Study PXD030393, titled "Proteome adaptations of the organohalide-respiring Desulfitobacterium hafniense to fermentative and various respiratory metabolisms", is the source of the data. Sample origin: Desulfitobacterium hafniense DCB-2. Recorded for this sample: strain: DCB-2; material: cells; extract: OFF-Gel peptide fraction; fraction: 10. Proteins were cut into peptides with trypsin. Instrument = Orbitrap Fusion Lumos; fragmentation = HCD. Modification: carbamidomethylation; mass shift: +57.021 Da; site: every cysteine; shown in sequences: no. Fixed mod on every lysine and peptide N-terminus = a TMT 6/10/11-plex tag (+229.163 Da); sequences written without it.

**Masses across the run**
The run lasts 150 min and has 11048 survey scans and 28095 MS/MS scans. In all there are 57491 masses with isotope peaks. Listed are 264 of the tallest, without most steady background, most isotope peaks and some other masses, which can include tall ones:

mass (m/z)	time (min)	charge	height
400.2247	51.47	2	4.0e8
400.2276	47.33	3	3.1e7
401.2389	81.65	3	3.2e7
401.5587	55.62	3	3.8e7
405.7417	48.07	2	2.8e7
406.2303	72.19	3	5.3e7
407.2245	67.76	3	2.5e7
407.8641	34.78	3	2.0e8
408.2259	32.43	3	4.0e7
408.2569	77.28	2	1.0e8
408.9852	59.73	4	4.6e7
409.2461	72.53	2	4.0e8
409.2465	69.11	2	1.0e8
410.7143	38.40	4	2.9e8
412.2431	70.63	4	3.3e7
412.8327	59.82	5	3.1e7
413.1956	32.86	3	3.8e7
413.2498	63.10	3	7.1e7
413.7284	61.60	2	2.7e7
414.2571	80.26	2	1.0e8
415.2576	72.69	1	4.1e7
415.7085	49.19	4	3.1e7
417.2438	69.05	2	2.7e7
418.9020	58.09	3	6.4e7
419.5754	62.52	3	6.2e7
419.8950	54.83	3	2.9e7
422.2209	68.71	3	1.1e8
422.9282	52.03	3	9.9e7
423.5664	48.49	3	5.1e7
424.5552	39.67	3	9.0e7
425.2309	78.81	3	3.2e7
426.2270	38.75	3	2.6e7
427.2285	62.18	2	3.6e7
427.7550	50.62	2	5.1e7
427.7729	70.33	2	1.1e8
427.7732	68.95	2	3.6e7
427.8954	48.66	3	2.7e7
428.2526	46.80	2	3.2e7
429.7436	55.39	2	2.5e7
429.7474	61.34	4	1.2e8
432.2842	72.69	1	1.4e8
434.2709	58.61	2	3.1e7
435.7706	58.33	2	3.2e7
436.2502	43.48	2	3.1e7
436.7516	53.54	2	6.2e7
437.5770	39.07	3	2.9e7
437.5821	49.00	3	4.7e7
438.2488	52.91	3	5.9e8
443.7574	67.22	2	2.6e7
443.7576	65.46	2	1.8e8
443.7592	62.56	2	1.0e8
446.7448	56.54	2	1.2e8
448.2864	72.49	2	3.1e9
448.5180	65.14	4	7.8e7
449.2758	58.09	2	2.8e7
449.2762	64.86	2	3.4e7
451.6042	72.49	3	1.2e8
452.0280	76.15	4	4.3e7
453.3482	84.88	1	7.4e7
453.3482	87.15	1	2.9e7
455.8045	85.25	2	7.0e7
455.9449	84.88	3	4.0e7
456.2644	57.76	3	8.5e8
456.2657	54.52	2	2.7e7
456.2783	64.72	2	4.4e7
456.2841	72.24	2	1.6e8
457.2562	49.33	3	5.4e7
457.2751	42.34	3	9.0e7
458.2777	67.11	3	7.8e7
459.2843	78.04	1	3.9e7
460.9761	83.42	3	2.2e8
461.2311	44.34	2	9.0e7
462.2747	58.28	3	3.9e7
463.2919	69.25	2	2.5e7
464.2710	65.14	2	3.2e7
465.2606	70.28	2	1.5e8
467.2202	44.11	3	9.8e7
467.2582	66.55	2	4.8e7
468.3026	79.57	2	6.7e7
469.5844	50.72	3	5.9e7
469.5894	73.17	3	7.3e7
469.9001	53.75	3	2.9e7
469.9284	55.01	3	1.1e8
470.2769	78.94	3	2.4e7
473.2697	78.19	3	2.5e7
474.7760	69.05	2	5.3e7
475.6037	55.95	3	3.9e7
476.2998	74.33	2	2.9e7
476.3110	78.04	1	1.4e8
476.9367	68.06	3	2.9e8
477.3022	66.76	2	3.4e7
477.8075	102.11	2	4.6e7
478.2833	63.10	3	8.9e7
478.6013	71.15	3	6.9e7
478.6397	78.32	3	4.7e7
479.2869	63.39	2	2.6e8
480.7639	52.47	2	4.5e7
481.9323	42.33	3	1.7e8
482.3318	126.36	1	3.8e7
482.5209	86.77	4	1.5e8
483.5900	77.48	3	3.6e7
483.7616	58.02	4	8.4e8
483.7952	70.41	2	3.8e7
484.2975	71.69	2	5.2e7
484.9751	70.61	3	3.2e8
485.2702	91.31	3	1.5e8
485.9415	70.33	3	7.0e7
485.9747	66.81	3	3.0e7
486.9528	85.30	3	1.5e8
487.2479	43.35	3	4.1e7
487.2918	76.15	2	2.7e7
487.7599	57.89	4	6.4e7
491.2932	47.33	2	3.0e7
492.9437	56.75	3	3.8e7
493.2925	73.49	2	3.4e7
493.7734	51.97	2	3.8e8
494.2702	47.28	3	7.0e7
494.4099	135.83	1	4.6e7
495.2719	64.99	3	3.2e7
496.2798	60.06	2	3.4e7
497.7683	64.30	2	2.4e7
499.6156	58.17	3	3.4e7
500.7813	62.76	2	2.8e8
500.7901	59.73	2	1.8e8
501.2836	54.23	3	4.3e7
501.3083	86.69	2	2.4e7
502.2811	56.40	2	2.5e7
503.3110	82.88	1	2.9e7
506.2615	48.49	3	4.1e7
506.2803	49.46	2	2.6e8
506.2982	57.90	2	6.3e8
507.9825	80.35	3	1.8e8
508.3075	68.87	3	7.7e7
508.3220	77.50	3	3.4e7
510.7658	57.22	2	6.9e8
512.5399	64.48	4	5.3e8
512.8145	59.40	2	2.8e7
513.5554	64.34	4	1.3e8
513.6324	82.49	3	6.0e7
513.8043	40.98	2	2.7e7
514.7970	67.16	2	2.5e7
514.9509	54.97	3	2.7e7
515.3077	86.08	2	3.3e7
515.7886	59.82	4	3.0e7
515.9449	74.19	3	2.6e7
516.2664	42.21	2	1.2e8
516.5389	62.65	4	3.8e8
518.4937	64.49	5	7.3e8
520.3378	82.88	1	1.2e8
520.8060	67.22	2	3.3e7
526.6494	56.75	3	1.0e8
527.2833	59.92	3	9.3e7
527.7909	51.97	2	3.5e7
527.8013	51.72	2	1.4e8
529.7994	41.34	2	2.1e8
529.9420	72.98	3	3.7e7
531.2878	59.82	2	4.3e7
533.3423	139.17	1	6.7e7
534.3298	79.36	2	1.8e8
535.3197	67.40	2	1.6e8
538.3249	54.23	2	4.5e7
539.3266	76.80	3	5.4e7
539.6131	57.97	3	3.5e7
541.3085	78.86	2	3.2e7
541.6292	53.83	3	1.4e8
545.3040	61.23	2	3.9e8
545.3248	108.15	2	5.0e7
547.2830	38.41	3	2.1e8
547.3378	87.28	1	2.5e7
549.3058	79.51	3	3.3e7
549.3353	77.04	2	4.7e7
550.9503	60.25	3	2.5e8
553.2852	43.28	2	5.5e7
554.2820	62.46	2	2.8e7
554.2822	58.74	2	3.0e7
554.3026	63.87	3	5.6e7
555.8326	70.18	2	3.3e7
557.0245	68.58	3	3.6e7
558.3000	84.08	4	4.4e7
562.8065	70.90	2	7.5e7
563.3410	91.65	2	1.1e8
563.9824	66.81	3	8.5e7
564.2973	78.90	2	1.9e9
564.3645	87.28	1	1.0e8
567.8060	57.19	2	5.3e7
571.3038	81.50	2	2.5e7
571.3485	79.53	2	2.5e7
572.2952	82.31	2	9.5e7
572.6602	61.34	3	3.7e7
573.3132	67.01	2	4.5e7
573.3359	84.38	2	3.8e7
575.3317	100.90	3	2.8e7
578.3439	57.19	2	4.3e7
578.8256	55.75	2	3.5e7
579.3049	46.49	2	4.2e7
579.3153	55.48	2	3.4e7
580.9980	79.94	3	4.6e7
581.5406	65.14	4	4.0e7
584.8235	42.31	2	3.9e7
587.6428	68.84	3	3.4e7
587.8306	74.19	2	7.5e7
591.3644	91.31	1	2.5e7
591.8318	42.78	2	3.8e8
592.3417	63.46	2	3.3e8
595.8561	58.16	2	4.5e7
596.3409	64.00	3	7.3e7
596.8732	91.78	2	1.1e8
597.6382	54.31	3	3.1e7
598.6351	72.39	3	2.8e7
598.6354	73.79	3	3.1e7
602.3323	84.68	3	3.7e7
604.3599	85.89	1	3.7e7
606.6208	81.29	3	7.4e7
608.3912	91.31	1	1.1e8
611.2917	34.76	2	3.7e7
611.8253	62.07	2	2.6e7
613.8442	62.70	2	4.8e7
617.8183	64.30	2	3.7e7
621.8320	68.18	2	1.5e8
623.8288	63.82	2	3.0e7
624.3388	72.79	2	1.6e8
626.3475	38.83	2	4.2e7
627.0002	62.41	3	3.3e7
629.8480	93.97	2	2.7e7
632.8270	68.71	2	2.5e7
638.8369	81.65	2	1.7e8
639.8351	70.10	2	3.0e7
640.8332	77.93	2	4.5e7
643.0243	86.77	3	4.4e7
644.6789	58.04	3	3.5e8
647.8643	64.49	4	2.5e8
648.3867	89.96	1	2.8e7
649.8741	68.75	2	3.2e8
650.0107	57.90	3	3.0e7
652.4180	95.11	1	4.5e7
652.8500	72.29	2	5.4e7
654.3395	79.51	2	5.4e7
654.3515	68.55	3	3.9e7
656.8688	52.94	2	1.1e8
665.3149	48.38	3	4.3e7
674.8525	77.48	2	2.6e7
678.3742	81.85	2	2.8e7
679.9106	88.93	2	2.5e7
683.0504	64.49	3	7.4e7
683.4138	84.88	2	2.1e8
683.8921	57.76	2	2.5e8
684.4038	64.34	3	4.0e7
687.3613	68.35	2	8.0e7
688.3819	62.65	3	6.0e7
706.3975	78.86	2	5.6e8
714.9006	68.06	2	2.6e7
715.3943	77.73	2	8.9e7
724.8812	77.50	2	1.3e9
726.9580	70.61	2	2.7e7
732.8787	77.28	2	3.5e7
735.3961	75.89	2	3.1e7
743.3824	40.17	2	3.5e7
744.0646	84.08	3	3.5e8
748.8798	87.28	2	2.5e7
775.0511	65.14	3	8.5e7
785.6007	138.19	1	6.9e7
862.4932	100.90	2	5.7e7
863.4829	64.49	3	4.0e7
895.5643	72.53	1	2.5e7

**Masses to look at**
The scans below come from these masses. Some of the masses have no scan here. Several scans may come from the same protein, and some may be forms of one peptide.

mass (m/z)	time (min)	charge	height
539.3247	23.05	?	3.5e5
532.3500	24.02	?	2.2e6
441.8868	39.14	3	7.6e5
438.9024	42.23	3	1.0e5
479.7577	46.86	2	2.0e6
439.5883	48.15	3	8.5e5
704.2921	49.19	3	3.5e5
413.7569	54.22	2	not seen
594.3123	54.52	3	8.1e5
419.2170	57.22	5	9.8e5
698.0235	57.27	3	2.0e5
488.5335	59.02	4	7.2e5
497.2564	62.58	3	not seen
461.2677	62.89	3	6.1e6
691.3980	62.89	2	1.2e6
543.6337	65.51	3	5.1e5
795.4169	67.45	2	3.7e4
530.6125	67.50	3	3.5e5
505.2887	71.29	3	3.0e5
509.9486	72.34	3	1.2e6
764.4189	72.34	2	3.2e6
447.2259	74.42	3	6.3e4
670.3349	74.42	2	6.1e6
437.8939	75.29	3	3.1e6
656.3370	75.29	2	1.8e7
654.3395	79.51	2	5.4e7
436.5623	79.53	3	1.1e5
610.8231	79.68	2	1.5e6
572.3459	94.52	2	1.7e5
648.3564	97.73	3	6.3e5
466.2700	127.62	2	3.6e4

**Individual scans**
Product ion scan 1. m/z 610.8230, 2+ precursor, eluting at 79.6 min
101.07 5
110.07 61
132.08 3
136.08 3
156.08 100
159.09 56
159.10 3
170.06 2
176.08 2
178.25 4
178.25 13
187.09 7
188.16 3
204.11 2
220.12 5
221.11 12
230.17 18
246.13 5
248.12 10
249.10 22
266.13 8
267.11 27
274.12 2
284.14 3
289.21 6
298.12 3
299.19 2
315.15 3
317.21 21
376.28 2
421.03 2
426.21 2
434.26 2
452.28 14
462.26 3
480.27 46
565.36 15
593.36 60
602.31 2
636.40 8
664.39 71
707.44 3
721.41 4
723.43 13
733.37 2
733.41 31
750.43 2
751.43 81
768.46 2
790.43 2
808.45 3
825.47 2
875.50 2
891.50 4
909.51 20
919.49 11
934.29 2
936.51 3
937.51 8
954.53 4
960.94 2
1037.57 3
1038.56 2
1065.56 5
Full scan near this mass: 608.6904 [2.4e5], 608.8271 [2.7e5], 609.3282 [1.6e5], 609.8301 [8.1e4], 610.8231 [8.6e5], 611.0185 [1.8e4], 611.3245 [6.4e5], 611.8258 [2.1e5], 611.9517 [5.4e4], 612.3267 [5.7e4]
Proposed sequence: SYLASWQH
Confidence in the match: 0.99
Source protein: Adenosylhomocysteinase (ahcY, B8G010)
Fragment ions: 101.07 [imm. Q] | 110.07 [imm. H] | 136.08 [imm. Y] | 156.08 [y1] | 159.09 [imm. W] | 230.17 [tag ion] | 246.13 [internal-SW-CO] | 266.13 [y2-H2O] | 267.11 [y2-NH3] | 274.12 [internal-SW] | 284.14 [y2] | 289.21 [a1] | 315.15 [internal-WQ] | 317.21 [b1] | 452.28 [a2] | 462.26 [b2-H2O] | 480.27 [b2] | 565.36 [a3] | 593.36 [b3] | 602.31 [p-NH3^2+] | 636.40 [a4] | 664.39 [b4] | 723.43 [a5] | 733.41 [b5-H2O] | 751.43 [b5] | 909.51 [a6] | 919.49 [b6-H2O] | 937.51 [b6] | 1037.57 [a7] | 1065.56 [b7]

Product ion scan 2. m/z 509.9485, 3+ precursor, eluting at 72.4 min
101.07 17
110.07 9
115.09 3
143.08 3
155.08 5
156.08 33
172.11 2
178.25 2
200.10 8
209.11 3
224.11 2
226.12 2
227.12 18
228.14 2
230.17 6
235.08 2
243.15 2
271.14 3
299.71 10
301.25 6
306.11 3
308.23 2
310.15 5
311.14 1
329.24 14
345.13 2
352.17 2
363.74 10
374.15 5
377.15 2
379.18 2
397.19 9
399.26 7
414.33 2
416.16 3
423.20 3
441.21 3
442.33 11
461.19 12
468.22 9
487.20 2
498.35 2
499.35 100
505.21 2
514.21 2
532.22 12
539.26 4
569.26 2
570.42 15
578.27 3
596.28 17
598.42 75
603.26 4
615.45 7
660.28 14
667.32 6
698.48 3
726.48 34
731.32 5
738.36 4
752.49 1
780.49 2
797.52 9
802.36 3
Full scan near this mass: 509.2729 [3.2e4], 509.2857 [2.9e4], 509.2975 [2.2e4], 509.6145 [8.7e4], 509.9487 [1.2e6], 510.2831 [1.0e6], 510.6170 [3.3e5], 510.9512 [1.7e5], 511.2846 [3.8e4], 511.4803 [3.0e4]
Proposed sequence: VIGVQAAGAASM(ox)AH
Confidence in the match: 0.99
Source protein: threonine ammonia-lyase (Dhaf_1079, B8FZR5)
Fragment ions: 101.07 [imm. Q] | 110.07 [imm. H] | 115.09 [internal-AA-CO] | 143.08 [internal-AA] | 156.08 [y1] | 172.11 [internal-QA-CO] | 200.10 [internal-QA] | 209.11 [y2-H2O] | 227.12 [y2] | 228.14 [internal-VQ] | 230.17 [tag ion] | 235.08 [internal-SM(ox)] | 271.14 [internal-QAA] | 301.25 [a1] | 306.11 [internal-ASM(ox)] | 310.15 [y3-CH4SO] | 329.24 [b1] | 374.15 [y3] | 377.15 [internal-AASM(ox)] | 397.19 [y4-CH4SO] | 414.33 [a2] | 442.33 [b2] | 461.19 [y4] | 468.22 [y5-CH4SO] | 499.35 [b3] | 514.21 [y5-H2O] | 532.22 [y5] | 539.26 [y6-CH4SO] | 570.42 [a4] | 596.28 [y7-CH4SO] | 598.42 [b4] | 603.26 [y6] | 660.28 [y7] | 667.32 [y8-CH4SO] | 698.48 [a5] | 726.48 [b5] | 731.32 [y8] | 738.36 [y9-CH4SO] | 780.49 [b6-NH3] | 797.52 [b6] | 802.36 [y9]

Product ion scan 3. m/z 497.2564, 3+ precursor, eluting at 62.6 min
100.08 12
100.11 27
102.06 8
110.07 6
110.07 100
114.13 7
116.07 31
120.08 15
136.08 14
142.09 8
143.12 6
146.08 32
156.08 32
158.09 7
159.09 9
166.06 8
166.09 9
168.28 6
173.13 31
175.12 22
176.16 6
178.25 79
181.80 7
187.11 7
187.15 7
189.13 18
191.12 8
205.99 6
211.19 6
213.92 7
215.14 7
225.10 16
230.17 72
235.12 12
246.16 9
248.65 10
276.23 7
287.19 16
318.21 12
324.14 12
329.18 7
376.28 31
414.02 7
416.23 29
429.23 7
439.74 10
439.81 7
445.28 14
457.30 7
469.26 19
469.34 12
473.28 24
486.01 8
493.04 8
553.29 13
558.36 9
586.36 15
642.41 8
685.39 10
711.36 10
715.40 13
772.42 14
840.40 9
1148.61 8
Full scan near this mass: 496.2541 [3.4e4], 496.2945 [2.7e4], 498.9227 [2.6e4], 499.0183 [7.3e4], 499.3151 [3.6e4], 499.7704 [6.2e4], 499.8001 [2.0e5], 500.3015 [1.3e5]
Proposed sequence: GWLEGTHSM(ox)AR
Confidence in the match: 0.75
Runners-up: anything else [0.25]
Source protein: DUF1638 domain-containing protein (Dhaf_3882, B8FSB0), if the peptide is right
Fragment ions: 102.06 [imm. E] | 110.07 [imm. H] | 158.09 [y1-NH3] | 159.09 [imm. W] | 175.12 [y1] | 230.17 [tag ion] | 246.16 [y2] | 287.19 [b1] | 416.23 [y4-CH4SO] | 445.28 [a2] | 473.28 [b2] | 553.29 [y5-CH4SO] | 558.36 [a3] | 586.36 [b3] | 711.36 [y7-CH4SO] | 715.40 [b4] | 772.42 [b5] | 840.40 [y8-CH4SO]

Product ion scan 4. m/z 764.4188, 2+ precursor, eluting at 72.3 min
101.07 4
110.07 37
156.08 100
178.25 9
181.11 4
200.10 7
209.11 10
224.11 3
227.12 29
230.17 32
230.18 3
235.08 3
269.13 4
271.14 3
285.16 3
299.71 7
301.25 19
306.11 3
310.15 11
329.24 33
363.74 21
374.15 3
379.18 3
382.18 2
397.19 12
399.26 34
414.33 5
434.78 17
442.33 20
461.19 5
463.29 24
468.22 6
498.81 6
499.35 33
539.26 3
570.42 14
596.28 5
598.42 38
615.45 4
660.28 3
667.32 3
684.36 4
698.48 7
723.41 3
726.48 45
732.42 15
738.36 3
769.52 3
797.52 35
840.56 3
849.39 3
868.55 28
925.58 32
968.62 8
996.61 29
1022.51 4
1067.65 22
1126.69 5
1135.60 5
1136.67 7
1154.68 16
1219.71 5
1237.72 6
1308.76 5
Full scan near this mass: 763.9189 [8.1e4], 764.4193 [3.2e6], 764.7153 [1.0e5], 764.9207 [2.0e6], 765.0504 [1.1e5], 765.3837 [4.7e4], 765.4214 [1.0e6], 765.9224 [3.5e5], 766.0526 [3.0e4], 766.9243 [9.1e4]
Same neutral mass as scan 2, at another charge and at about the same time. Recurring here: that scan's b4, b5, b6, y1, y2, y3, y4 and y7.
Proposed sequence: VIGVQAAGAASM(ox)AH
Confidence in the match: 0.99
Source protein: threonine ammonia-lyase (Dhaf_1079, B8FZR5)
Fragment ions: 101.07 [imm. Q] | 110.07 [imm. H] | 156.08 [y1] | 200.10 [internal-QA] | 209.11 [y2-H2O] | 227.12 [y2] | 230.17 [tag ion] | 235.08 [internal-SM(ox)] | 271.14 [internal-QAA] | 285.16 [internal-GVQ] | 301.25 [a1] | 306.11 [internal-ASM(ox)] | 310.15 [y3-CH4SO] | 329.24 [b1] | 374.15 [y3] | 397.19 [y4-CH4SO] | 414.33 [a2] | 442.33 [b2] | 461.19 [y4] | 468.22 [y5-CH4SO] | 499.35 [b3] | 539.26 [y6-CH4SO] | 570.42 [a4] | 596.28 [y7-CH4SO] | 598.42 [b4] | 660.28 [y7] | 667.32 [y8-CH4SO] | 698.48 [a5] | 726.48 [b5] | 732.42 [p-CH4SO^2+] | 738.36 [y9-CH4SO] | 769.52 [a6] | 797.52 [b6] | 840.56 [a7] | 868.55 [b7] | 925.58 [b8] | 968.62 [a9] | 996.61 [b9] | 1022.51 [y12-CH4SO] | 1067.65 [b10] | 1126.69 [a11] | 1135.60 [y13-CH4SO] | 1136.67 [b11-H2O] | 1154.68 [b11] | 1237.72 [b12-CH4SO] | 1308.76 [b13-CH4SO]

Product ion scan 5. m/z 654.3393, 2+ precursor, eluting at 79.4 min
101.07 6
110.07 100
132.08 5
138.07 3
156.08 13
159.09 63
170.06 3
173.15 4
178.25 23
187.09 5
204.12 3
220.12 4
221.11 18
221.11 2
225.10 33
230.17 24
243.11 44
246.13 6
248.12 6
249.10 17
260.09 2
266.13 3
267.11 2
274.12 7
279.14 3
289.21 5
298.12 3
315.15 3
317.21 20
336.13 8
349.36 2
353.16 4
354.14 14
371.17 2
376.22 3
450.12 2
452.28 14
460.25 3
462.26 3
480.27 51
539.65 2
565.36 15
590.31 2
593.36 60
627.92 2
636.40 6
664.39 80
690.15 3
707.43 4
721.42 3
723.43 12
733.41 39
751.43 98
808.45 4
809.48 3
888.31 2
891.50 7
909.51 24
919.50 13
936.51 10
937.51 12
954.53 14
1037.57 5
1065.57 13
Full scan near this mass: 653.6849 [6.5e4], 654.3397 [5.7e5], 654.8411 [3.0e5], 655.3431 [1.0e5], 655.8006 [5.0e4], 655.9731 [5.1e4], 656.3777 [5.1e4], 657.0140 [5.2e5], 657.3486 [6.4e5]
Against scan 1, the neutral mass is about 87.03 Da heavier. Shared peaks include scan 1's b1, b2, b3, b4, b5, b6 and b7. Shifted by that mass: that scan's y1 to 243.11 (y2 here), y2 to 371.17 (y3 here).
Proposed sequence: SYLASWQHS
Confidence in the match: 0.99
Source protein: Adenosylhomocysteinase (ahcY, B8G010)
Fragment ions: 101.07 [imm. Q] | 110.07 [imm. H] | 159.09 [imm. W] | 225.10 [y2-H2O] | 230.17 [tag ion] | 243.11 [y2] | 246.13 [internal-SW-CO] | 266.13 [internal-QH] | 274.12 [internal-SW] | 289.21 [a1] | 315.15 [internal-WQ] | 317.21 [b1] | 353.16 [y3-H2O] | 354.14 [y3-NH3] | 371.17 [y3] | 452.28 [a2] | 462.26 [b2-H2O] | 480.27 [b2] | 565.36 [a3] | 593.36 [b3] | 636.40 [a4] | 664.39 [b4] | 723.43 [a5] | 733.41 [b5-H2O] | 751.43 [b5] | 909.51 [a6] | 919.50 [b6-H2O] | 937.51 [b6] | 1037.57 [a7] | 1065.57 [b7]

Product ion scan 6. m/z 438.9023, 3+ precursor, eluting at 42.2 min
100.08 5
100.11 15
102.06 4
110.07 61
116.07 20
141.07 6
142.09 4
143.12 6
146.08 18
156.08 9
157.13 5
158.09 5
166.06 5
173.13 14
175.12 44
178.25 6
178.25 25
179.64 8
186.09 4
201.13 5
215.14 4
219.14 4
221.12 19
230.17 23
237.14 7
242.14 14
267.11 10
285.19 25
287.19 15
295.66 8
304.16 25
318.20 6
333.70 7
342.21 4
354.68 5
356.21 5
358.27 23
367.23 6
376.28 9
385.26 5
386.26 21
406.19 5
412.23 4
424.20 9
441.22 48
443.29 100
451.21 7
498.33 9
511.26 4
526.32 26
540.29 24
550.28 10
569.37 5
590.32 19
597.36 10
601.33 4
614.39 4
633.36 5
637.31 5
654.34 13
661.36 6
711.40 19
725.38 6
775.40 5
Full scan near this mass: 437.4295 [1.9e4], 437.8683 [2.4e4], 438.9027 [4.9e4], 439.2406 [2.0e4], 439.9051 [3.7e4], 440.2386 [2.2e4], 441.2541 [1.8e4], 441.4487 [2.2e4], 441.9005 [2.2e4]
Proposed sequence: GVGM(ox)ANVHER
Confidence in the match: 0.99
Source protein: histidine kinase (Dhaf_1339, B8G277)
Fragment ions: 102.06 [imm. E] | 110.07 [imm. H] | 158.09 [y1-NH3] | 175.12 [y1] | 186.09 [internal-AN] | 221.12 [y3^2+] | 230.17 [tag ion] | 237.14 [internal-VH] | 267.11 [internal-HE] | 287.19 [b1] | 304.16 [y2] | 354.68 [y6-NH3^2+] | 358.27 [a2] | 386.26 [b2] | 424.20 [y3-NH3] | 441.22 [y3] | 443.29 [b3] | 526.32 [b4-CH4SO] | 540.29 [y4] | 590.32 [b4] | 597.36 [b5-CH4SO] | 633.36 [a5] | 637.31 [y5-NH3] | 654.34 [y5] | 661.36 [b5] | 711.40 [b6-CH4SO] | 725.38 [y6] | 775.40 [b6]

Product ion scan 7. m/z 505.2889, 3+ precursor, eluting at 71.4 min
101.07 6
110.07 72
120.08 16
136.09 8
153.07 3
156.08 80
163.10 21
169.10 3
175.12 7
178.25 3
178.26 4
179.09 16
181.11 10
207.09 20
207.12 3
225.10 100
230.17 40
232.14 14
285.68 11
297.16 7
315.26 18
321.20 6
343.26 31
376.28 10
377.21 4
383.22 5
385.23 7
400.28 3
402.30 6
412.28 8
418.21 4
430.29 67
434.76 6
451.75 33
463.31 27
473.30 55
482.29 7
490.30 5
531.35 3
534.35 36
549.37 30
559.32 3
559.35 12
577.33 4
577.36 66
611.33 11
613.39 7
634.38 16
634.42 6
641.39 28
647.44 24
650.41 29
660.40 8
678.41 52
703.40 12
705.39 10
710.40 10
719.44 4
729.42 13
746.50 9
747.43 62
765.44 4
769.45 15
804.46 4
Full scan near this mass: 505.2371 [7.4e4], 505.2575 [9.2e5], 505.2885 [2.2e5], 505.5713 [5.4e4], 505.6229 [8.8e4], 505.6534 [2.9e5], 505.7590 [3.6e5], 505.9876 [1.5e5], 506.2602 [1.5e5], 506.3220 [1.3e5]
Proposed sequence: M(ox)LSQVVEVAHR
Confidence in the match: 0.90
Source protein: DUF1836 domain-containing protein (Dhaf_2901, B8FYK1)
Fragment ions: 101.07 [imm. Q] | 110.07 [imm. H] | 175.12 [y1] | 230.17 [tag ion] | 377.21 [b1] | 383.22 [y3] | 482.29 [y4] | 490.30 [b2] | 559.32 [b3-H2O] | 577.33 [b3] | 611.33 [y5] | 641.39 [b4-CH4SO] | 705.39 [b4] | 710.40 [y6] | 804.46 [b5]

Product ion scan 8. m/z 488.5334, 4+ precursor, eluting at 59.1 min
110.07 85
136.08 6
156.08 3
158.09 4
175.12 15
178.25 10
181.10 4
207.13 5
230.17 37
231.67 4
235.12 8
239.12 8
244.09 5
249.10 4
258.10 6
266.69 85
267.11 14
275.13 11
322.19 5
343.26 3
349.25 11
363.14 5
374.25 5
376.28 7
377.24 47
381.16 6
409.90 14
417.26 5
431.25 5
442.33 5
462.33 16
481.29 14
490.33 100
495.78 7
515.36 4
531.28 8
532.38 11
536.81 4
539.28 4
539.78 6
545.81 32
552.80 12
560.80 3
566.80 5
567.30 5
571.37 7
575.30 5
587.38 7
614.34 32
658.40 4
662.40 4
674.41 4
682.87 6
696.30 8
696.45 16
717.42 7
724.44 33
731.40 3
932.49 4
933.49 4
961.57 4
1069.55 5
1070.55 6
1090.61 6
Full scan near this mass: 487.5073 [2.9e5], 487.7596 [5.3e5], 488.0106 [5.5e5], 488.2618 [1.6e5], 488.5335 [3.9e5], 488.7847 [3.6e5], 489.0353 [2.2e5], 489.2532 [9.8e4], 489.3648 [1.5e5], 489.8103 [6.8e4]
Proposed sequence: FIPHHENISDKR
Confidence in the match: 0.99
Source protein: Cation diffusion facilitator family transporter (Dhaf_2381, B8FTH6)
Fragment ions: 110.07 [imm. H] | 158.09 [y1-NH3] | 175.12 [y1] | 207.13 [internal-PH-CO] | 230.17 [tag ion] | 235.12 [internal-PH] | 239.12 [internal-HE-CO] | 244.09 [internal-EN] | 249.10 [internal-HE-H2O] | 266.69 [y2^2+] | 267.11 [internal-HE] | 275.13 [internal-HH] | 349.25 [a1] | 363.14 [internal-HEN-H2O] | 377.24 [b1] | 381.16 [internal-HEN] | 409.90 [y8^3+] | 431.25 [b5^2+] | 462.33 [a2] | 481.29 [y6^2+] | 490.33 [b2] | 495.78 [b6^2+] | 515.36 [y2-NH3] | 532.38 [y2] | 536.81 [y7-H2O^2+] | 545.81 [y7^2+] | 552.80 [b7^2+] | 587.38 [b3] | 614.34 [y8^2+] | 682.87 [y9^2+] | 696.45 [a4] | 717.42 [y4-NH3] | 724.44 [b4] | 731.40 [y10^2+] | 961.57 [y6] | 1090.61 [y7]

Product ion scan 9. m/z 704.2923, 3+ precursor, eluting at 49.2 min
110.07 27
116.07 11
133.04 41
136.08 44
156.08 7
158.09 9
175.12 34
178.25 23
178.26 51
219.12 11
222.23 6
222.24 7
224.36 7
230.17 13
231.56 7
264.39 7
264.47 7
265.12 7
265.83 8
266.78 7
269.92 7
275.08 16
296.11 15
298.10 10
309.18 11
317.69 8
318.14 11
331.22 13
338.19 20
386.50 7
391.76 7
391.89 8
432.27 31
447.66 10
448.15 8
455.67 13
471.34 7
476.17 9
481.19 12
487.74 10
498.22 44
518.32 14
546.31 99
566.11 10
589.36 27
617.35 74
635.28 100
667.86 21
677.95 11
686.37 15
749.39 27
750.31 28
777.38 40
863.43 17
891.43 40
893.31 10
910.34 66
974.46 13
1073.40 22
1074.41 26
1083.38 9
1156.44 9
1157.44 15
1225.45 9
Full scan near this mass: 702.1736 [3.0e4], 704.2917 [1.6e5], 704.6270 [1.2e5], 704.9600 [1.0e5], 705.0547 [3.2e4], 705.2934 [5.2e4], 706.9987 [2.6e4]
Proposed sequence: TTNACNM(ox)YCDHCYR
Confidence in the match: 0.99
Source protein: Radical SAM domain protein (Dhaf_3350, B8G2L8)
Fragment ions: 110.07 [imm. H] | 133.04 [imm. C(cam)] | 136.08 [imm. Y] | 158.09 [y1-NH3] | 175.12 [y1] | 230.17 [tag ion] | 275.08 [internal-CN] | 298.10 [internal-HC] | 318.14 [y4^2+] | 331.22 [b1] | 338.19 [y2] | 432.27 [b2] | 455.67 [y6^2+] | 481.19 [y3-NH3] | 498.22 [y3] | 518.32 [a3] | 546.31 [b3] | 589.36 [a4] | 617.35 [b4] | 635.28 [y4] | 749.39 [a5] | 750.31 [y5] | 777.38 [b5] | 863.43 [a6] | 891.43 [b6] | 893.31 [y6-NH3] | 910.34 [y6] | 974.46 [b7-CH4SO] | 1073.40 [y7] | 1074.41 [y7 M+1] | 1156.44 [y8-CH4SO]

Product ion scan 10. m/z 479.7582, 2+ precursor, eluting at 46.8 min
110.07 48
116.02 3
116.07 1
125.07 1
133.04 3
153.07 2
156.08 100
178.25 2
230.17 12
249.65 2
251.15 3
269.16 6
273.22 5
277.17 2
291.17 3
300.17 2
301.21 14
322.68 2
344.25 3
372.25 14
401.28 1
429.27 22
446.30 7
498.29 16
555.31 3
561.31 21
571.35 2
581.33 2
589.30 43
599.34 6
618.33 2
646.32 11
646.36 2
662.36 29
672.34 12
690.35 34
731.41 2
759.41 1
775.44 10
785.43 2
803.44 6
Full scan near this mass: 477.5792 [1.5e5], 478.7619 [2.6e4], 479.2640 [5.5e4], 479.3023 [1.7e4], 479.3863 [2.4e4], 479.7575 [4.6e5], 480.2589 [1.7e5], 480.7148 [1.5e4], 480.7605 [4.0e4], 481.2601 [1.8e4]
Proposed sequence: AAGCTLH
Confidence in the match: 0.99
Source protein: Phosphoesterase RecJ domain protein (Dhaf_3674, B8FR04)
Fragment ions: 110.07 [imm. H] | 133.04 [imm. C(cam)] | 156.08 [y1] | 230.17 [tag ion] | 251.15 [y2-H2O] | 269.16 [y2] | 273.22 [a1] | 301.21 [b1] | 344.25 [a2] | 372.25 [b2] | 401.28 [a3] | 429.27 [b3] | 561.31 [a4] | 589.30 [b4] | 662.36 [a5] | 672.34 [b5-H2O] | 690.35 [b5] | 775.44 [a6] | 785.43 [b6-H2O] | 803.44 [b6]

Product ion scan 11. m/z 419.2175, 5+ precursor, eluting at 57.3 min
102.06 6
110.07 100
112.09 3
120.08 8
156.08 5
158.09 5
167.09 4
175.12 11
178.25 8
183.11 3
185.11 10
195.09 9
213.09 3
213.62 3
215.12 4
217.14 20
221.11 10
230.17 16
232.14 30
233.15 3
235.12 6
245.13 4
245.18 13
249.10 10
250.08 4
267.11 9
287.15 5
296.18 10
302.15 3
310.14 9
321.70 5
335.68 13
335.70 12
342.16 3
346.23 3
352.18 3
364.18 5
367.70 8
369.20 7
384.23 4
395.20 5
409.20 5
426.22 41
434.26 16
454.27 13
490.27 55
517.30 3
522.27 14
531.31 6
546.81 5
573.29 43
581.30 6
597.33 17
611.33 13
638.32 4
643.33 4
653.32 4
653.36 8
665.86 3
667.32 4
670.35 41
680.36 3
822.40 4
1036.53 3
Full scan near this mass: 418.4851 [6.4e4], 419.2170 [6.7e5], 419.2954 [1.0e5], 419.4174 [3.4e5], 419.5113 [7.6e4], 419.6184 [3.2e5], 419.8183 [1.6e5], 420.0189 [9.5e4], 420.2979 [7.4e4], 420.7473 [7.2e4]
Proposed sequence: M(ox)SNRPPDIEHPFGHGR
Confidence in the match: 0.99
Source protein: Cation diffusion facilitator family transporter (Dhaf_2381, B8FTH6)
Fragment ions: 102.06 [imm. E] | 110.07 [imm. H] | 112.09 [imm. R-NH3] | 120.08 [imm. F] | 158.09 [y1-NH3] | 167.09 [internal-GH-CO] | 175.12 [y1] | 185.11 [y3^2+] | 195.09 [internal-GH] | 213.09 [internal-PD] | 213.62 [y4^2+] | 215.12 [y2-NH3] | 217.14 [internal-PF-CO] | 230.17 [tag ion] | 232.14 [y2] | 235.12 [internal-HP] | 245.13 [internal-PF] | 249.10 [internal-EH-H2O] | 267.11 [internal-EH] | 287.15 [y5^2+] | 302.15 [internal-PFG] | 310.14 [internal-PPD] | 335.68 [y6^2+] | 342.16 [internal-FGH] | 352.18 [y3-NH3] | 367.70 [b4^2+] | 369.20 [y3] | 409.20 [y4-NH3] | 426.22 [y4] | 522.27 [b7^2+] | 573.29 [y5] | 643.33 [b9^2+] | 653.32 [y6-NH3] | 670.35 [y6]

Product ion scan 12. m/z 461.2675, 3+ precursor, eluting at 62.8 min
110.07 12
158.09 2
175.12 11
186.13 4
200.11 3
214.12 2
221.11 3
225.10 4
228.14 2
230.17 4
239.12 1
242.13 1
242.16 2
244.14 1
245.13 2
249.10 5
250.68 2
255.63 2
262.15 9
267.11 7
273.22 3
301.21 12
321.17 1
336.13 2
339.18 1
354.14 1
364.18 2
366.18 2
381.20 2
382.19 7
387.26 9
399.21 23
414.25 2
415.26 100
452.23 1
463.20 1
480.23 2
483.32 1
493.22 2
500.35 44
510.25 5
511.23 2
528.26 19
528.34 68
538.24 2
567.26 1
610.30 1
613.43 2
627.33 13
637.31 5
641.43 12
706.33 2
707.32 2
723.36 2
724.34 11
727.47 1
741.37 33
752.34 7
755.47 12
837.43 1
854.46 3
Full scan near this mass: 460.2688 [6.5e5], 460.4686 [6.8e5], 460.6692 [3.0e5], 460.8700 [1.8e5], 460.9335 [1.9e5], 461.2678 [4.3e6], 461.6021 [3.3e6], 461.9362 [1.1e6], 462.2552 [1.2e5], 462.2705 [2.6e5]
Proposed sequence: ANIINVEHSR
Confidence in the match: 0.99
Source protein: threonine ammonia-lyase (Dhaf_1079, B8FZR5)
Fragment ions: 110.07 [imm. H] | 158.09 [y1-NH3] | 175.12 [y1] | 186.13 [internal-NV-CO] | 200.11 [y3^2+] | 214.12 [internal-NV] | 225.10 [internal-HS] | 228.14 [internal-NI] | 230.17 [tag ion] | 239.12 [internal-EH-CO] | 244.14 [y2-H2O] | 245.13 [y2-NH3] | 249.10 [internal-EH-H2O] | 255.63 [y4-H2O^2+] | 262.15 [y2] | 267.11 [internal-EH] | 273.22 [a1] | 301.21 [b1] | 336.13 [internal-EHS-H2O] | 354.14 [internal-EHS] | 366.18 [internal-VEH] | 381.20 [y3-H2O] | 382.19 [y3-NH3] | 387.26 [a2] | 399.21 [y3] | 415.26 [b2] | 480.23 [internal-NVEH] | 500.35 [a3] | 510.25 [y4-H2O] | 511.23 [y4-NH3] | 528.26 [y4] | 528.34 [b3] | 610.30 [y5-NH3] | 613.43 [a4] | 627.33 [y5] | 641.43 [b4] | 723.36 [y6-H2O] | 724.34 [y6-NH3] | 727.47 [a5] | 741.37 [y6] | 755.47 [b5] | 837.43 [y7-NH3] | 854.46 [y7]

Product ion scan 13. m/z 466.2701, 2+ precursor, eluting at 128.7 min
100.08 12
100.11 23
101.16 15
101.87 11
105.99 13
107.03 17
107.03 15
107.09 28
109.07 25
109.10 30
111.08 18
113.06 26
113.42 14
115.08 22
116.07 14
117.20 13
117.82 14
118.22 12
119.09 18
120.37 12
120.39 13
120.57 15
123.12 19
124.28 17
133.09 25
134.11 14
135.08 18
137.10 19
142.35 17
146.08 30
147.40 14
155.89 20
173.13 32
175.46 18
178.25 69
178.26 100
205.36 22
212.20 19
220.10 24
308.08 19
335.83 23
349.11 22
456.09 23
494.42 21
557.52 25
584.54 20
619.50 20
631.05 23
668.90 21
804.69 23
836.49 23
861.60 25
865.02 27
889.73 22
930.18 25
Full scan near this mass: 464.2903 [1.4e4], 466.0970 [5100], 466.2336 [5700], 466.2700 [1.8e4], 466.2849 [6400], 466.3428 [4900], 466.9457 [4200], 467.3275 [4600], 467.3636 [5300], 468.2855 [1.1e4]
Proposed sequence: no reliable match

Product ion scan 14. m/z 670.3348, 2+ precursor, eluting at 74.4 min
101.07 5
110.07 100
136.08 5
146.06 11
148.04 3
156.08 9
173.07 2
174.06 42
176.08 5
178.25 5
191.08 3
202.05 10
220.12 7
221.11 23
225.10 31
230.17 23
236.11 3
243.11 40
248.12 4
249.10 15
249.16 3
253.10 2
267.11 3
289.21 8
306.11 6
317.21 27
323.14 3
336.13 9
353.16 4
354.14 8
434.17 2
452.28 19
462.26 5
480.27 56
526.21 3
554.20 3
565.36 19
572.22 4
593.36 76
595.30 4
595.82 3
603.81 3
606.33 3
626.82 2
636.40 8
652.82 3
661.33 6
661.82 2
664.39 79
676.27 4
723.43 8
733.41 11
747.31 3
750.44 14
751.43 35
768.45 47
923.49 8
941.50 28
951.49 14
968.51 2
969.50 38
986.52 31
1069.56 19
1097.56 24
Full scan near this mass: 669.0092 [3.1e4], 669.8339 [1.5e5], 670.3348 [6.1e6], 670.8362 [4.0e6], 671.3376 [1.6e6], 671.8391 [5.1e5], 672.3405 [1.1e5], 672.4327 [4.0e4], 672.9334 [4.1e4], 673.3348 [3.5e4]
Relative to scan 5, this peptide measures about 31.99 Da heavier. Recurring here: scan 5's b1, b2, b3, b4, b5 and y2. Moved by the same mass: that scan's b6 to 969.50, b7 to 1097.56.
Proposed sequence: SYLASW(diox)QHS
Confidence in the match: 0.90
Source protein: Adenosylhomocysteinase (ahcY, B8G010)
Fragment ions: 101.07 [imm. Q] | 110.07 [imm. H] | 136.08 [imm. Y] | 225.10 [y2-H2O] | 230.17 [tag ion] | 243.11 [y2] | 289.21 [a1] | 306.11 [internal-SW(diox)] | 317.21 [b1] | 353.16 [y3-H2O] | 354.14 [y3-NH3] | 434.17 [internal-SW(diox)Q] | 452.28 [a2] | 462.26 [b2-H2O] | 480.27 [b2] | 565.36 [a3] | 572.22 [y4-NH3] | 593.36 [b3] | 636.40 [a4] | 661.33 [p-H2O^2+] | 661.82 [p-NH3^2+] | 664.39 [b4] | 676.27 [y5] | 723.43 [a5] | 733.41 [b5-H2O] | 747.31 [y6] | 751.43 [b5] | 941.50 [a6] | 951.49 [b6-H2O] | 969.50 [b6] | 1069.56 [a7] | 1097.56 [b7]

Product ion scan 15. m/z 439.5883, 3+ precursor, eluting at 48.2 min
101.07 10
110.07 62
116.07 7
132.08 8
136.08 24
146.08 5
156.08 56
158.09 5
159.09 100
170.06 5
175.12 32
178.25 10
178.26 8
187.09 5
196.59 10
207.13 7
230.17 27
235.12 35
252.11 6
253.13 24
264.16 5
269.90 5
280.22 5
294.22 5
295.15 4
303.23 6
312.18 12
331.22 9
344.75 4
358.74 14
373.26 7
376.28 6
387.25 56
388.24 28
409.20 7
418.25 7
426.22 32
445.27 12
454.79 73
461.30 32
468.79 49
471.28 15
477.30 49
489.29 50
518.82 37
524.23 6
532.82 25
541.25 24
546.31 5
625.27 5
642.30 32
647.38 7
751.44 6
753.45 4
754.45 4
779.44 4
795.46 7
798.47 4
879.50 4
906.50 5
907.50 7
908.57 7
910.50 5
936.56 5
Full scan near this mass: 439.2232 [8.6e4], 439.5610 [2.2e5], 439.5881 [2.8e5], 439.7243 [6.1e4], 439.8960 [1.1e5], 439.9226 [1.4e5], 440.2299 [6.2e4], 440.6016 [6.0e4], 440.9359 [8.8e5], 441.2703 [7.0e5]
Proposed sequence: KEGYQPH
Confidence in the match: 0.98
Source protein: Stage 0 sporulation protein A homolog (Dhaf_2286, B8FSV6)
Fragment ions: 101.07 [imm. Q] | 110.07 [imm. H] | 136.08 [imm. Y] | 156.08 [y1] | 230.17 [tag ion] | 235.12 [y2-H2O] | 253.13 [y2] | 294.22 [b1^2+] | 358.74 [b2^2+] | 387.25 [b3^2+] | 468.79 [b4^2+] | 532.82 [b5^2+] | 908.57 [a4] | 936.56 [b4]

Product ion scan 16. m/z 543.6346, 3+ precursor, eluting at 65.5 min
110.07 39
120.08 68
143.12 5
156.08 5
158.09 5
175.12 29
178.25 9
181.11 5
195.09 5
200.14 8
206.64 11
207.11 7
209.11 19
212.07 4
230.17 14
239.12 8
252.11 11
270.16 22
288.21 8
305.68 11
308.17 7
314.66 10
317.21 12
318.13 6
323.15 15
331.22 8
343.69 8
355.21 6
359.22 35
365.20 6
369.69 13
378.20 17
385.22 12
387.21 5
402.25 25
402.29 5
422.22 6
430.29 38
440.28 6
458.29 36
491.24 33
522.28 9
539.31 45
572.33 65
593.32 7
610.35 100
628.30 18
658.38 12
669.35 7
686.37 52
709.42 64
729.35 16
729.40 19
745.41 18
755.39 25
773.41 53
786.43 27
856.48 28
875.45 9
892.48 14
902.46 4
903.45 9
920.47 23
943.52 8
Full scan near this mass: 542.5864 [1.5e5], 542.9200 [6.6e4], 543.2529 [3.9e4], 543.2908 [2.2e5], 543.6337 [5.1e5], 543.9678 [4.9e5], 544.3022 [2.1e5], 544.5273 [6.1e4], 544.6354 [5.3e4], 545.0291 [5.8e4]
Proposed sequence: EVNNSFVAHNIR
Confidence in the match: 0.99
Source protein: Cation diffusion facilitator family transporter (Dhaf_2381, B8FTH6)
Fragment ions: 110.07 [imm. H] | 120.08 [imm. F] | 158.09 [y1-NH3] | 175.12 [y1] | 181.11 [internal-AH-CO] | 209.11 [internal-AH] | 230.17 [tag ion] | 252.11 [internal-HN] | 270.16 [y4^2+] | 288.21 [y2] | 305.68 [y5^2+] | 308.17 [internal-VAH] | 323.15 [internal-AHN] | 331.22 [a1] | 355.21 [y6^2+] | 359.22 [b1] | 365.20 [internal-HNI] | 385.22 [y3-NH3] | 402.25 [y3] | 422.22 [internal-VAHN] | 430.29 [a2] | 440.28 [b2-H2O] | 458.29 [b2] | 522.28 [y4-NH3] | 539.31 [y4] | 572.33 [b3] | 593.32 [y5-NH3] | 610.35 [y5] | 658.38 [a4] | 669.35 [b4-NH3] | 686.37 [b4] | 709.42 [y6] | 745.41 [a5] | 755.39 [b5-H2O] | 773.41 [b5] | 856.48 [y7] | 892.48 [a6] | 902.46 [b6-H2O] | 903.45 [b6-NH3] | 920.47 [b6] | 943.52 [y8]

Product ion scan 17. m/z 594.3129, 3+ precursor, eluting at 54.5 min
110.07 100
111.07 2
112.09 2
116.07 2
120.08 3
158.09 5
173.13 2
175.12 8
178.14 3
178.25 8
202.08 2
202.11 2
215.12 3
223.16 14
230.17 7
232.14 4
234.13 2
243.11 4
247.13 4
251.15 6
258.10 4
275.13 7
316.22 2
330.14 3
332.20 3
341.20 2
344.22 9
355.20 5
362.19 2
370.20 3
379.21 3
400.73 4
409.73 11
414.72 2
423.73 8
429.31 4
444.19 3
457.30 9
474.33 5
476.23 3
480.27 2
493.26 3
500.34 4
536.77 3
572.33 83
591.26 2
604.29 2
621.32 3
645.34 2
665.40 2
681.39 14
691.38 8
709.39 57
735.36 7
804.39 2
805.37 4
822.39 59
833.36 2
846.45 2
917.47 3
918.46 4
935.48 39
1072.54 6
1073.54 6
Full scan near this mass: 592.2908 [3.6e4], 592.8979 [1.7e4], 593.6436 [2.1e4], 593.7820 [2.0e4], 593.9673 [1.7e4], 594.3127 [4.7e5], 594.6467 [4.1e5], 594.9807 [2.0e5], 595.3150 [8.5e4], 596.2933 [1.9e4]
Proposed sequence: NLDHHISNQNFGR
Confidence in the match: 0.99
Source protein: Phosphoesterase RecJ domain protein (Dhaf_3674, B8FR04)
Fragment ions: 110.07 [imm. H] | 112.09 [imm. R-NH3] | 120.08 [imm. F] | 158.09 [y1-NH3] | 175.12 [y1] | 202.08 [internal-SN] | 215.12 [y2-NH3] | 223.16 [internal-HI-CO] | 230.17 [tag ion] | 232.14 [y2] | 243.11 [internal-NQ] | 247.13 [y4^2+] | 251.15 [internal-HI] | 275.13 [internal-HH] | 316.22 [a1] | 330.14 [internal-SNQ] | 344.22 [b1] | 355.20 [b4^2+] | 362.19 [y3-NH3] | 379.21 [y3] | 414.72 [b5-H2O^2+] | 423.73 [b5^2+] | 429.31 [a2] | 444.19 [internal-SNQN] | 457.30 [b2] | 476.23 [y4-NH3] | 480.27 [b6^2+] | 493.26 [y4] | 536.77 [y9^2+] | 572.33 [b3] | 604.29 [y5-NH3] | 621.32 [y5] | 681.39 [a4] | 691.38 [b4-H2O] | 709.39 [b4] | 735.36 [y6] | 804.39 [y7-H2O] | 805.37 [y7-NH3] | 822.39 [y7] | 846.45 [b5] | 917.47 [y8-H2O] | 935.48 [y8] | 1072.54 [y9] | 1073.54 [y9 M+1]

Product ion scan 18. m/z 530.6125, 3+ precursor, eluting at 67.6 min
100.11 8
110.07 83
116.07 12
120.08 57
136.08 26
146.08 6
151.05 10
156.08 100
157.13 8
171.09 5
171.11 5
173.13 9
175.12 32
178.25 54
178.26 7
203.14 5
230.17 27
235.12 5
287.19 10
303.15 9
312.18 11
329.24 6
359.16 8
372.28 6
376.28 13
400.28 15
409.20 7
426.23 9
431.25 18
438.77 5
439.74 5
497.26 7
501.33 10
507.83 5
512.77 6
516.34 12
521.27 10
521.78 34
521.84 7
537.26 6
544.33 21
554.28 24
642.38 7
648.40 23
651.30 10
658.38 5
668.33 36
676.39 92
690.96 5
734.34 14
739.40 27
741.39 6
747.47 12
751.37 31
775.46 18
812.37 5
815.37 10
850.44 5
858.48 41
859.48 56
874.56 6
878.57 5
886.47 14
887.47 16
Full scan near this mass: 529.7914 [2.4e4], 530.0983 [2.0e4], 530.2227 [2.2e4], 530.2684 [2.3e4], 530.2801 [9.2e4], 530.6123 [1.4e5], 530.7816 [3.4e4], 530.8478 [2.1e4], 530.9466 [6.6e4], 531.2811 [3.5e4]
Proposed sequence: GIEFVM(ox)NGANHR
Confidence in the match: 0.99
Source protein: Chloramphenicol O-acetyltransferase (Dhaf_2233, B8FSQ5)
Fragment ions: 110.07 [imm. H] | 120.08 [imm. F] | 175.12 [y1] | 230.17 [tag ion] | 287.19 [b1] | 312.18 [y2] | 372.28 [a2] | 400.28 [b2] | 409.20 [y3-NH3] | 426.23 [y3] | 497.26 [y4] | 501.33 [a3] | 537.26 [y5-NH3] | 554.28 [y5] | 648.40 [a4] | 651.30 [y6-NH3] | 658.38 [b4-H2O] | 668.33 [y6] | 676.39 [b4] | 747.47 [a5] | 751.37 [y7-CH4SO] | 775.46 [b5] | 815.37 [y7] | 850.44 [y8-CH4SO]

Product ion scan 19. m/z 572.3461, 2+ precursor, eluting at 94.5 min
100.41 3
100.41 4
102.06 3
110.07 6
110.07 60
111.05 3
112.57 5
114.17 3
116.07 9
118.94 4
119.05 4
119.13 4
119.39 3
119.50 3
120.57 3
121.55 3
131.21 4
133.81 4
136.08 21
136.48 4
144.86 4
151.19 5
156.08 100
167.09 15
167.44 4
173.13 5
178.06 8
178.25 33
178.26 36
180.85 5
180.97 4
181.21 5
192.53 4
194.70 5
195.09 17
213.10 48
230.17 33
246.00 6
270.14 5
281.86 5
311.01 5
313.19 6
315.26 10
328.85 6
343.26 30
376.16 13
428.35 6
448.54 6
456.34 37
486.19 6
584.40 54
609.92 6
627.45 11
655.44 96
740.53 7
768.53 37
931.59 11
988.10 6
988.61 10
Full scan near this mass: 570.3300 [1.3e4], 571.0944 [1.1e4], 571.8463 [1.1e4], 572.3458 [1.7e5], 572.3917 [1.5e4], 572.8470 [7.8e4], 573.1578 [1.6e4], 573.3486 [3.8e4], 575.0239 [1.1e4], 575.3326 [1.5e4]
Proposed sequence: IIQALYGH
Confidence in the match: 0.99
Source protein: DUF1638 domain-containing protein (Dhaf_4323, B8FUQ8)
Fragment ions: 110.07 [imm. H] | 136.08 [imm. Y] | 156.08 [y1] | 195.09 [y2-H2O] | 213.10 [y2] | 230.17 [tag ion] | 313.19 [internal-IQA] | 315.26 [a1] | 343.26 [b1] | 376.16 [y3] | 428.35 [a2] | 456.34 [b2] | 584.40 [b3] | 627.45 [a4] | 655.44 [b4] | 740.53 [a5] | 768.53 [b5] | 931.59 [b6] | 988.61 [b7]

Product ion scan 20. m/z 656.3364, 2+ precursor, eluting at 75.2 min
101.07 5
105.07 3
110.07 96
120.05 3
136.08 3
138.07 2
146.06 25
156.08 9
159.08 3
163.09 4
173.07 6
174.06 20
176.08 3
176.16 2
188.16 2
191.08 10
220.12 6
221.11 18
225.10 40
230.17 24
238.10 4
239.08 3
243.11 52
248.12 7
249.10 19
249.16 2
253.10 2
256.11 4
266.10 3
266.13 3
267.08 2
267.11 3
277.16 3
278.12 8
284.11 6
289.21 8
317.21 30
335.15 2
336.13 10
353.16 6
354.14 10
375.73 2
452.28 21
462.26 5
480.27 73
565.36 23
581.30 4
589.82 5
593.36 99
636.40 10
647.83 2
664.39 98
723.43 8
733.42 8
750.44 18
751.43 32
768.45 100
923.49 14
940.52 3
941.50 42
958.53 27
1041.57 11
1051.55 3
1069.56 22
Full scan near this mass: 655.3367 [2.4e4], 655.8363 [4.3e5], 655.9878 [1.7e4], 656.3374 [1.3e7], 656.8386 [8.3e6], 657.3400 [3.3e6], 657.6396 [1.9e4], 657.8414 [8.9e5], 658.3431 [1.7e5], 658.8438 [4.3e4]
Relative to scan 5, this peptide measures about 3.99 Da heavier. Shared peaks include that scan's b1, b2, b3, b4, b5 and y2. Moved by the same mass: that scan's b6 to 941.50, b7 to 1069.56.
Proposed sequence: SYLASW(kyn)QHS
Confidence in the match: 0.90
Source protein: Adenosylhomocysteinase (ahcY, B8G010)
Fragment ions: 101.07 [imm. Q] | 110.07 [imm. H] | 136.08 [imm. Y] | 159.08 [internal-AS] | 225.10 [y2-H2O] | 230.17 [tag ion] | 243.11 [y2] | 249.16 [internal-YL-CO] | 266.13 [internal-QH] | 277.16 [internal-YL] | 278.12 [internal-SW(kyn)] | 289.21 [a1] | 317.21 [b1] | 353.16 [y3-H2O] | 354.14 [y3-NH3] | 452.28 [a2] | 462.26 [b2-H2O] | 480.27 [b2] | 565.36 [a3] | 593.36 [b3] | 636.40 [a4] | 647.83 [p-NH3^2+] | 664.39 [b4] | 723.43 [a5] | 733.42 [b5-H2O] | 751.43 [b5] | 923.49 [b6-H2O] | 941.50 [b6] | 1041.57 [a7] | 1051.55 [b7-H2O] | 1069.56 [b7]

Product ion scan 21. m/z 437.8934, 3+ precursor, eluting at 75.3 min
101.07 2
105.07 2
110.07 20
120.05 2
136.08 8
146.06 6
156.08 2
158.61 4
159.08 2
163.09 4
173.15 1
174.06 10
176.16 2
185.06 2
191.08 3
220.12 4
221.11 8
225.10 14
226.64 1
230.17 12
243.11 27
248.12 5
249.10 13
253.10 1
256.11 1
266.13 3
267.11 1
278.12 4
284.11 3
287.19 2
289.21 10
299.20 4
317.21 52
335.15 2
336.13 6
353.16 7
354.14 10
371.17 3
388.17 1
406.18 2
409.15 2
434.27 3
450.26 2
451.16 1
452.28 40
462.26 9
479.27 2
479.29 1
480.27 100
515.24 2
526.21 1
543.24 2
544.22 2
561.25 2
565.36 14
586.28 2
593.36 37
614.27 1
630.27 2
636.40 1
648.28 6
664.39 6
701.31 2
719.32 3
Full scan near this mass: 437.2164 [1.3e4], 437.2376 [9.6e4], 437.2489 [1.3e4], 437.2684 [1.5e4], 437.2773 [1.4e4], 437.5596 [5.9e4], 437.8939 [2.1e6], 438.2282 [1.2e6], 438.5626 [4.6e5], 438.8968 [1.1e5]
Same neutral mass as scan 20, in a different charge state and at about the same time. Shared peaks include scan 20's b1, b2, b3, b4 and y2.
Proposed sequence: SYLASW(kyn)QHS
Confidence in the match: 0.90
Source protein: Adenosylhomocysteinase (ahcY, B8G010)
Fragment ions: 101.07 [imm. Q] | 110.07 [imm. H] | 136.08 [imm. Y] | 159.08 [internal-AS] | 225.10 [y2-H2O] | 230.17 [tag ion] | 243.11 [y2] | 266.13 [internal-QH] | 278.12 [internal-SW(kyn)] | 289.21 [a1] | 317.21 [b1] | 353.16 [y3-H2O] | 354.14 [y3-NH3] | 371.17 [y3] | 388.17 [internal-SW(kyn)Q-H2O] | 406.18 [internal-SW(kyn)Q] | 452.28 [a2] | 462.26 [b2-H2O] | 480.27 [b2] | 543.24 [y4-H2O] | 544.22 [y4-NH3] | 561.25 [y4] | 565.36 [a3] | 593.36 [b3] | 630.27 [y5-H2O] | 636.40 [a4] | 648.28 [y5] | 664.39 [b4] | 701.31 [y6-H2O] | 719.32 [y6]

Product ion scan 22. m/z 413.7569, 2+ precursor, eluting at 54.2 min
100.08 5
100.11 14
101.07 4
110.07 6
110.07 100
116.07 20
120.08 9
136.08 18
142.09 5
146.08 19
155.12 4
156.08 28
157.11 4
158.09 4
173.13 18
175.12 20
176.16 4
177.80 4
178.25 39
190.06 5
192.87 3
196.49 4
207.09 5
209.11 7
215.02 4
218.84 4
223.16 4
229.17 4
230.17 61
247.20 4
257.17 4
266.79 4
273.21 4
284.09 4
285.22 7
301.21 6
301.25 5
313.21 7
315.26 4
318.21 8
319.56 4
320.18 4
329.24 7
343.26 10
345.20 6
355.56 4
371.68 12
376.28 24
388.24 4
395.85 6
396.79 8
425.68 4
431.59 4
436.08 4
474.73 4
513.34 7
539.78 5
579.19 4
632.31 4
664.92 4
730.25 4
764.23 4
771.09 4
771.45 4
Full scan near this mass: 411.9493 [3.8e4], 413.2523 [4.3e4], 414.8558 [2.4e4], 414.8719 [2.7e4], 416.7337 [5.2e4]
Proposed sequence: unknown

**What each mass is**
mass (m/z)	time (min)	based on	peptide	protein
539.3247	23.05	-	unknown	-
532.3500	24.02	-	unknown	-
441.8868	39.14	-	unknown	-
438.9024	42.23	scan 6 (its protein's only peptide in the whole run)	GVGM(ox)ANVHER	histidine kinase (B8G277) (rests on one peptide)
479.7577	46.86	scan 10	AAGCTLH	Phosphoesterase RecJ domain protein (B8FR04)
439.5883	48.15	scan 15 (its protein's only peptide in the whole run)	KEGYQPH	Stage 0 sporulation protein A homolog (B8FSV6) (rests on one peptide)
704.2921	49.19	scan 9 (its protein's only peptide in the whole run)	TTNACNM(ox)YCDHCYR	Radical SAM domain protein (B8G2L8) (rests on one peptide)
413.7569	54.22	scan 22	unknown	-
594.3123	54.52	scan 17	NLDHHISNQNFGR	Phosphoesterase RecJ domain protein (B8FR04)
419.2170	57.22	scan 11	M(ox)SNRPPDIEHPFGHGR	Cation diffusion facilitator family transporter (B8FTH6)
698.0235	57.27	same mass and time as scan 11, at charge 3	M(ox)SNRPPDIEHPFGHGR	Cation diffusion facilitator family transporter (B8FTH6)
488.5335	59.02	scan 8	FIPHHENISDKR	Cation diffusion facilitator family transporter (B8FTH6)
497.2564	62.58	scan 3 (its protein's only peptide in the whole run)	GWLEGTHSM(ox)AR (uncertain)	DUF1638 domain-containing protein (B8FSB0), if the peptide is right (rests on one peptide)
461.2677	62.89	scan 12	ANIINVEHSR	threonine ammonia-lyase (B8FZR5)
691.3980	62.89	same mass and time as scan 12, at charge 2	ANIINVEHSR	threonine ammonia-lyase (B8FZR5)
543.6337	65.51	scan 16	EVNNSFVAHNIR	Cation diffusion facilitator family transporter (B8FTH6)
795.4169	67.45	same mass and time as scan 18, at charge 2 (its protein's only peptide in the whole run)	GIEFVM(ox)NGANHR	Chloramphenicol O-acetyltransferase (B8FSQ5) (rests on one peptide)
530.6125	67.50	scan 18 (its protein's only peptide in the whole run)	GIEFVM(ox)NGANHR	Chloramphenicol O-acetyltransferase (B8FSQ5) (rests on one peptide)
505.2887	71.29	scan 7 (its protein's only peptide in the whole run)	M(ox)LSQVVEVAHR	DUF1836 domain-containing protein (B8FYK1) (rests on one peptide)
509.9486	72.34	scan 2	VIGVQAAGAASM(ox)AH	threonine ammonia-lyase (B8FZR5)
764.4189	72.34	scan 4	VIGVQAAGAASM(ox)AH	threonine ammonia-lyase (B8FZR5)
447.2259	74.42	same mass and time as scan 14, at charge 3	SYLASW(diox)QHS	ahcY
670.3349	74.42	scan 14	SYLASW(diox)QHS	ahcY
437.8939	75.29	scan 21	SYLASW(kyn)QHS	ahcY
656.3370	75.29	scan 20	SYLASW(kyn)QHS	ahcY
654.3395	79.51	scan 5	SYLASWQHS	ahcY
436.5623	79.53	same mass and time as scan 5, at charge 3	SYLASWQHS	ahcY
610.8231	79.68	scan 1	SYLASWQH	ahcY
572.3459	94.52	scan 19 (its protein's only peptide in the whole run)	IIQALYGH	DUF1638 domain-containing protein (B8FUQ8) (rests on one peptide)
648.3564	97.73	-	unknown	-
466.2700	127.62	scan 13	unknown	-

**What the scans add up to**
- Scans 1, 5, 14, 20 and 21: 2 peptides of Adenosylhomocysteinase (ahcY, B8G010). These scans cover residues 420-428 of its 428 residues.
- Scans 2, 4 and 12: 2 peptides of threonine ammonia-lyase (Dhaf_1079, B8FZR5). These scans cover residues 201-214 and 354-363 of its 404 residues.
- Scans 8, 11 and 16: 3 peptides of Cation diffusion facilitator family transporter (Dhaf_2381, B8FTH6). These scans cover residues 9-20, 79-94 and 324-335 of its 388 residues.
- Scans 10 and 17: 2 peptides of Phosphoesterase RecJ domain protein (Dhaf_3674, B8FR04). These scans cover residues 108-120 and 296-302 of its 326 residues.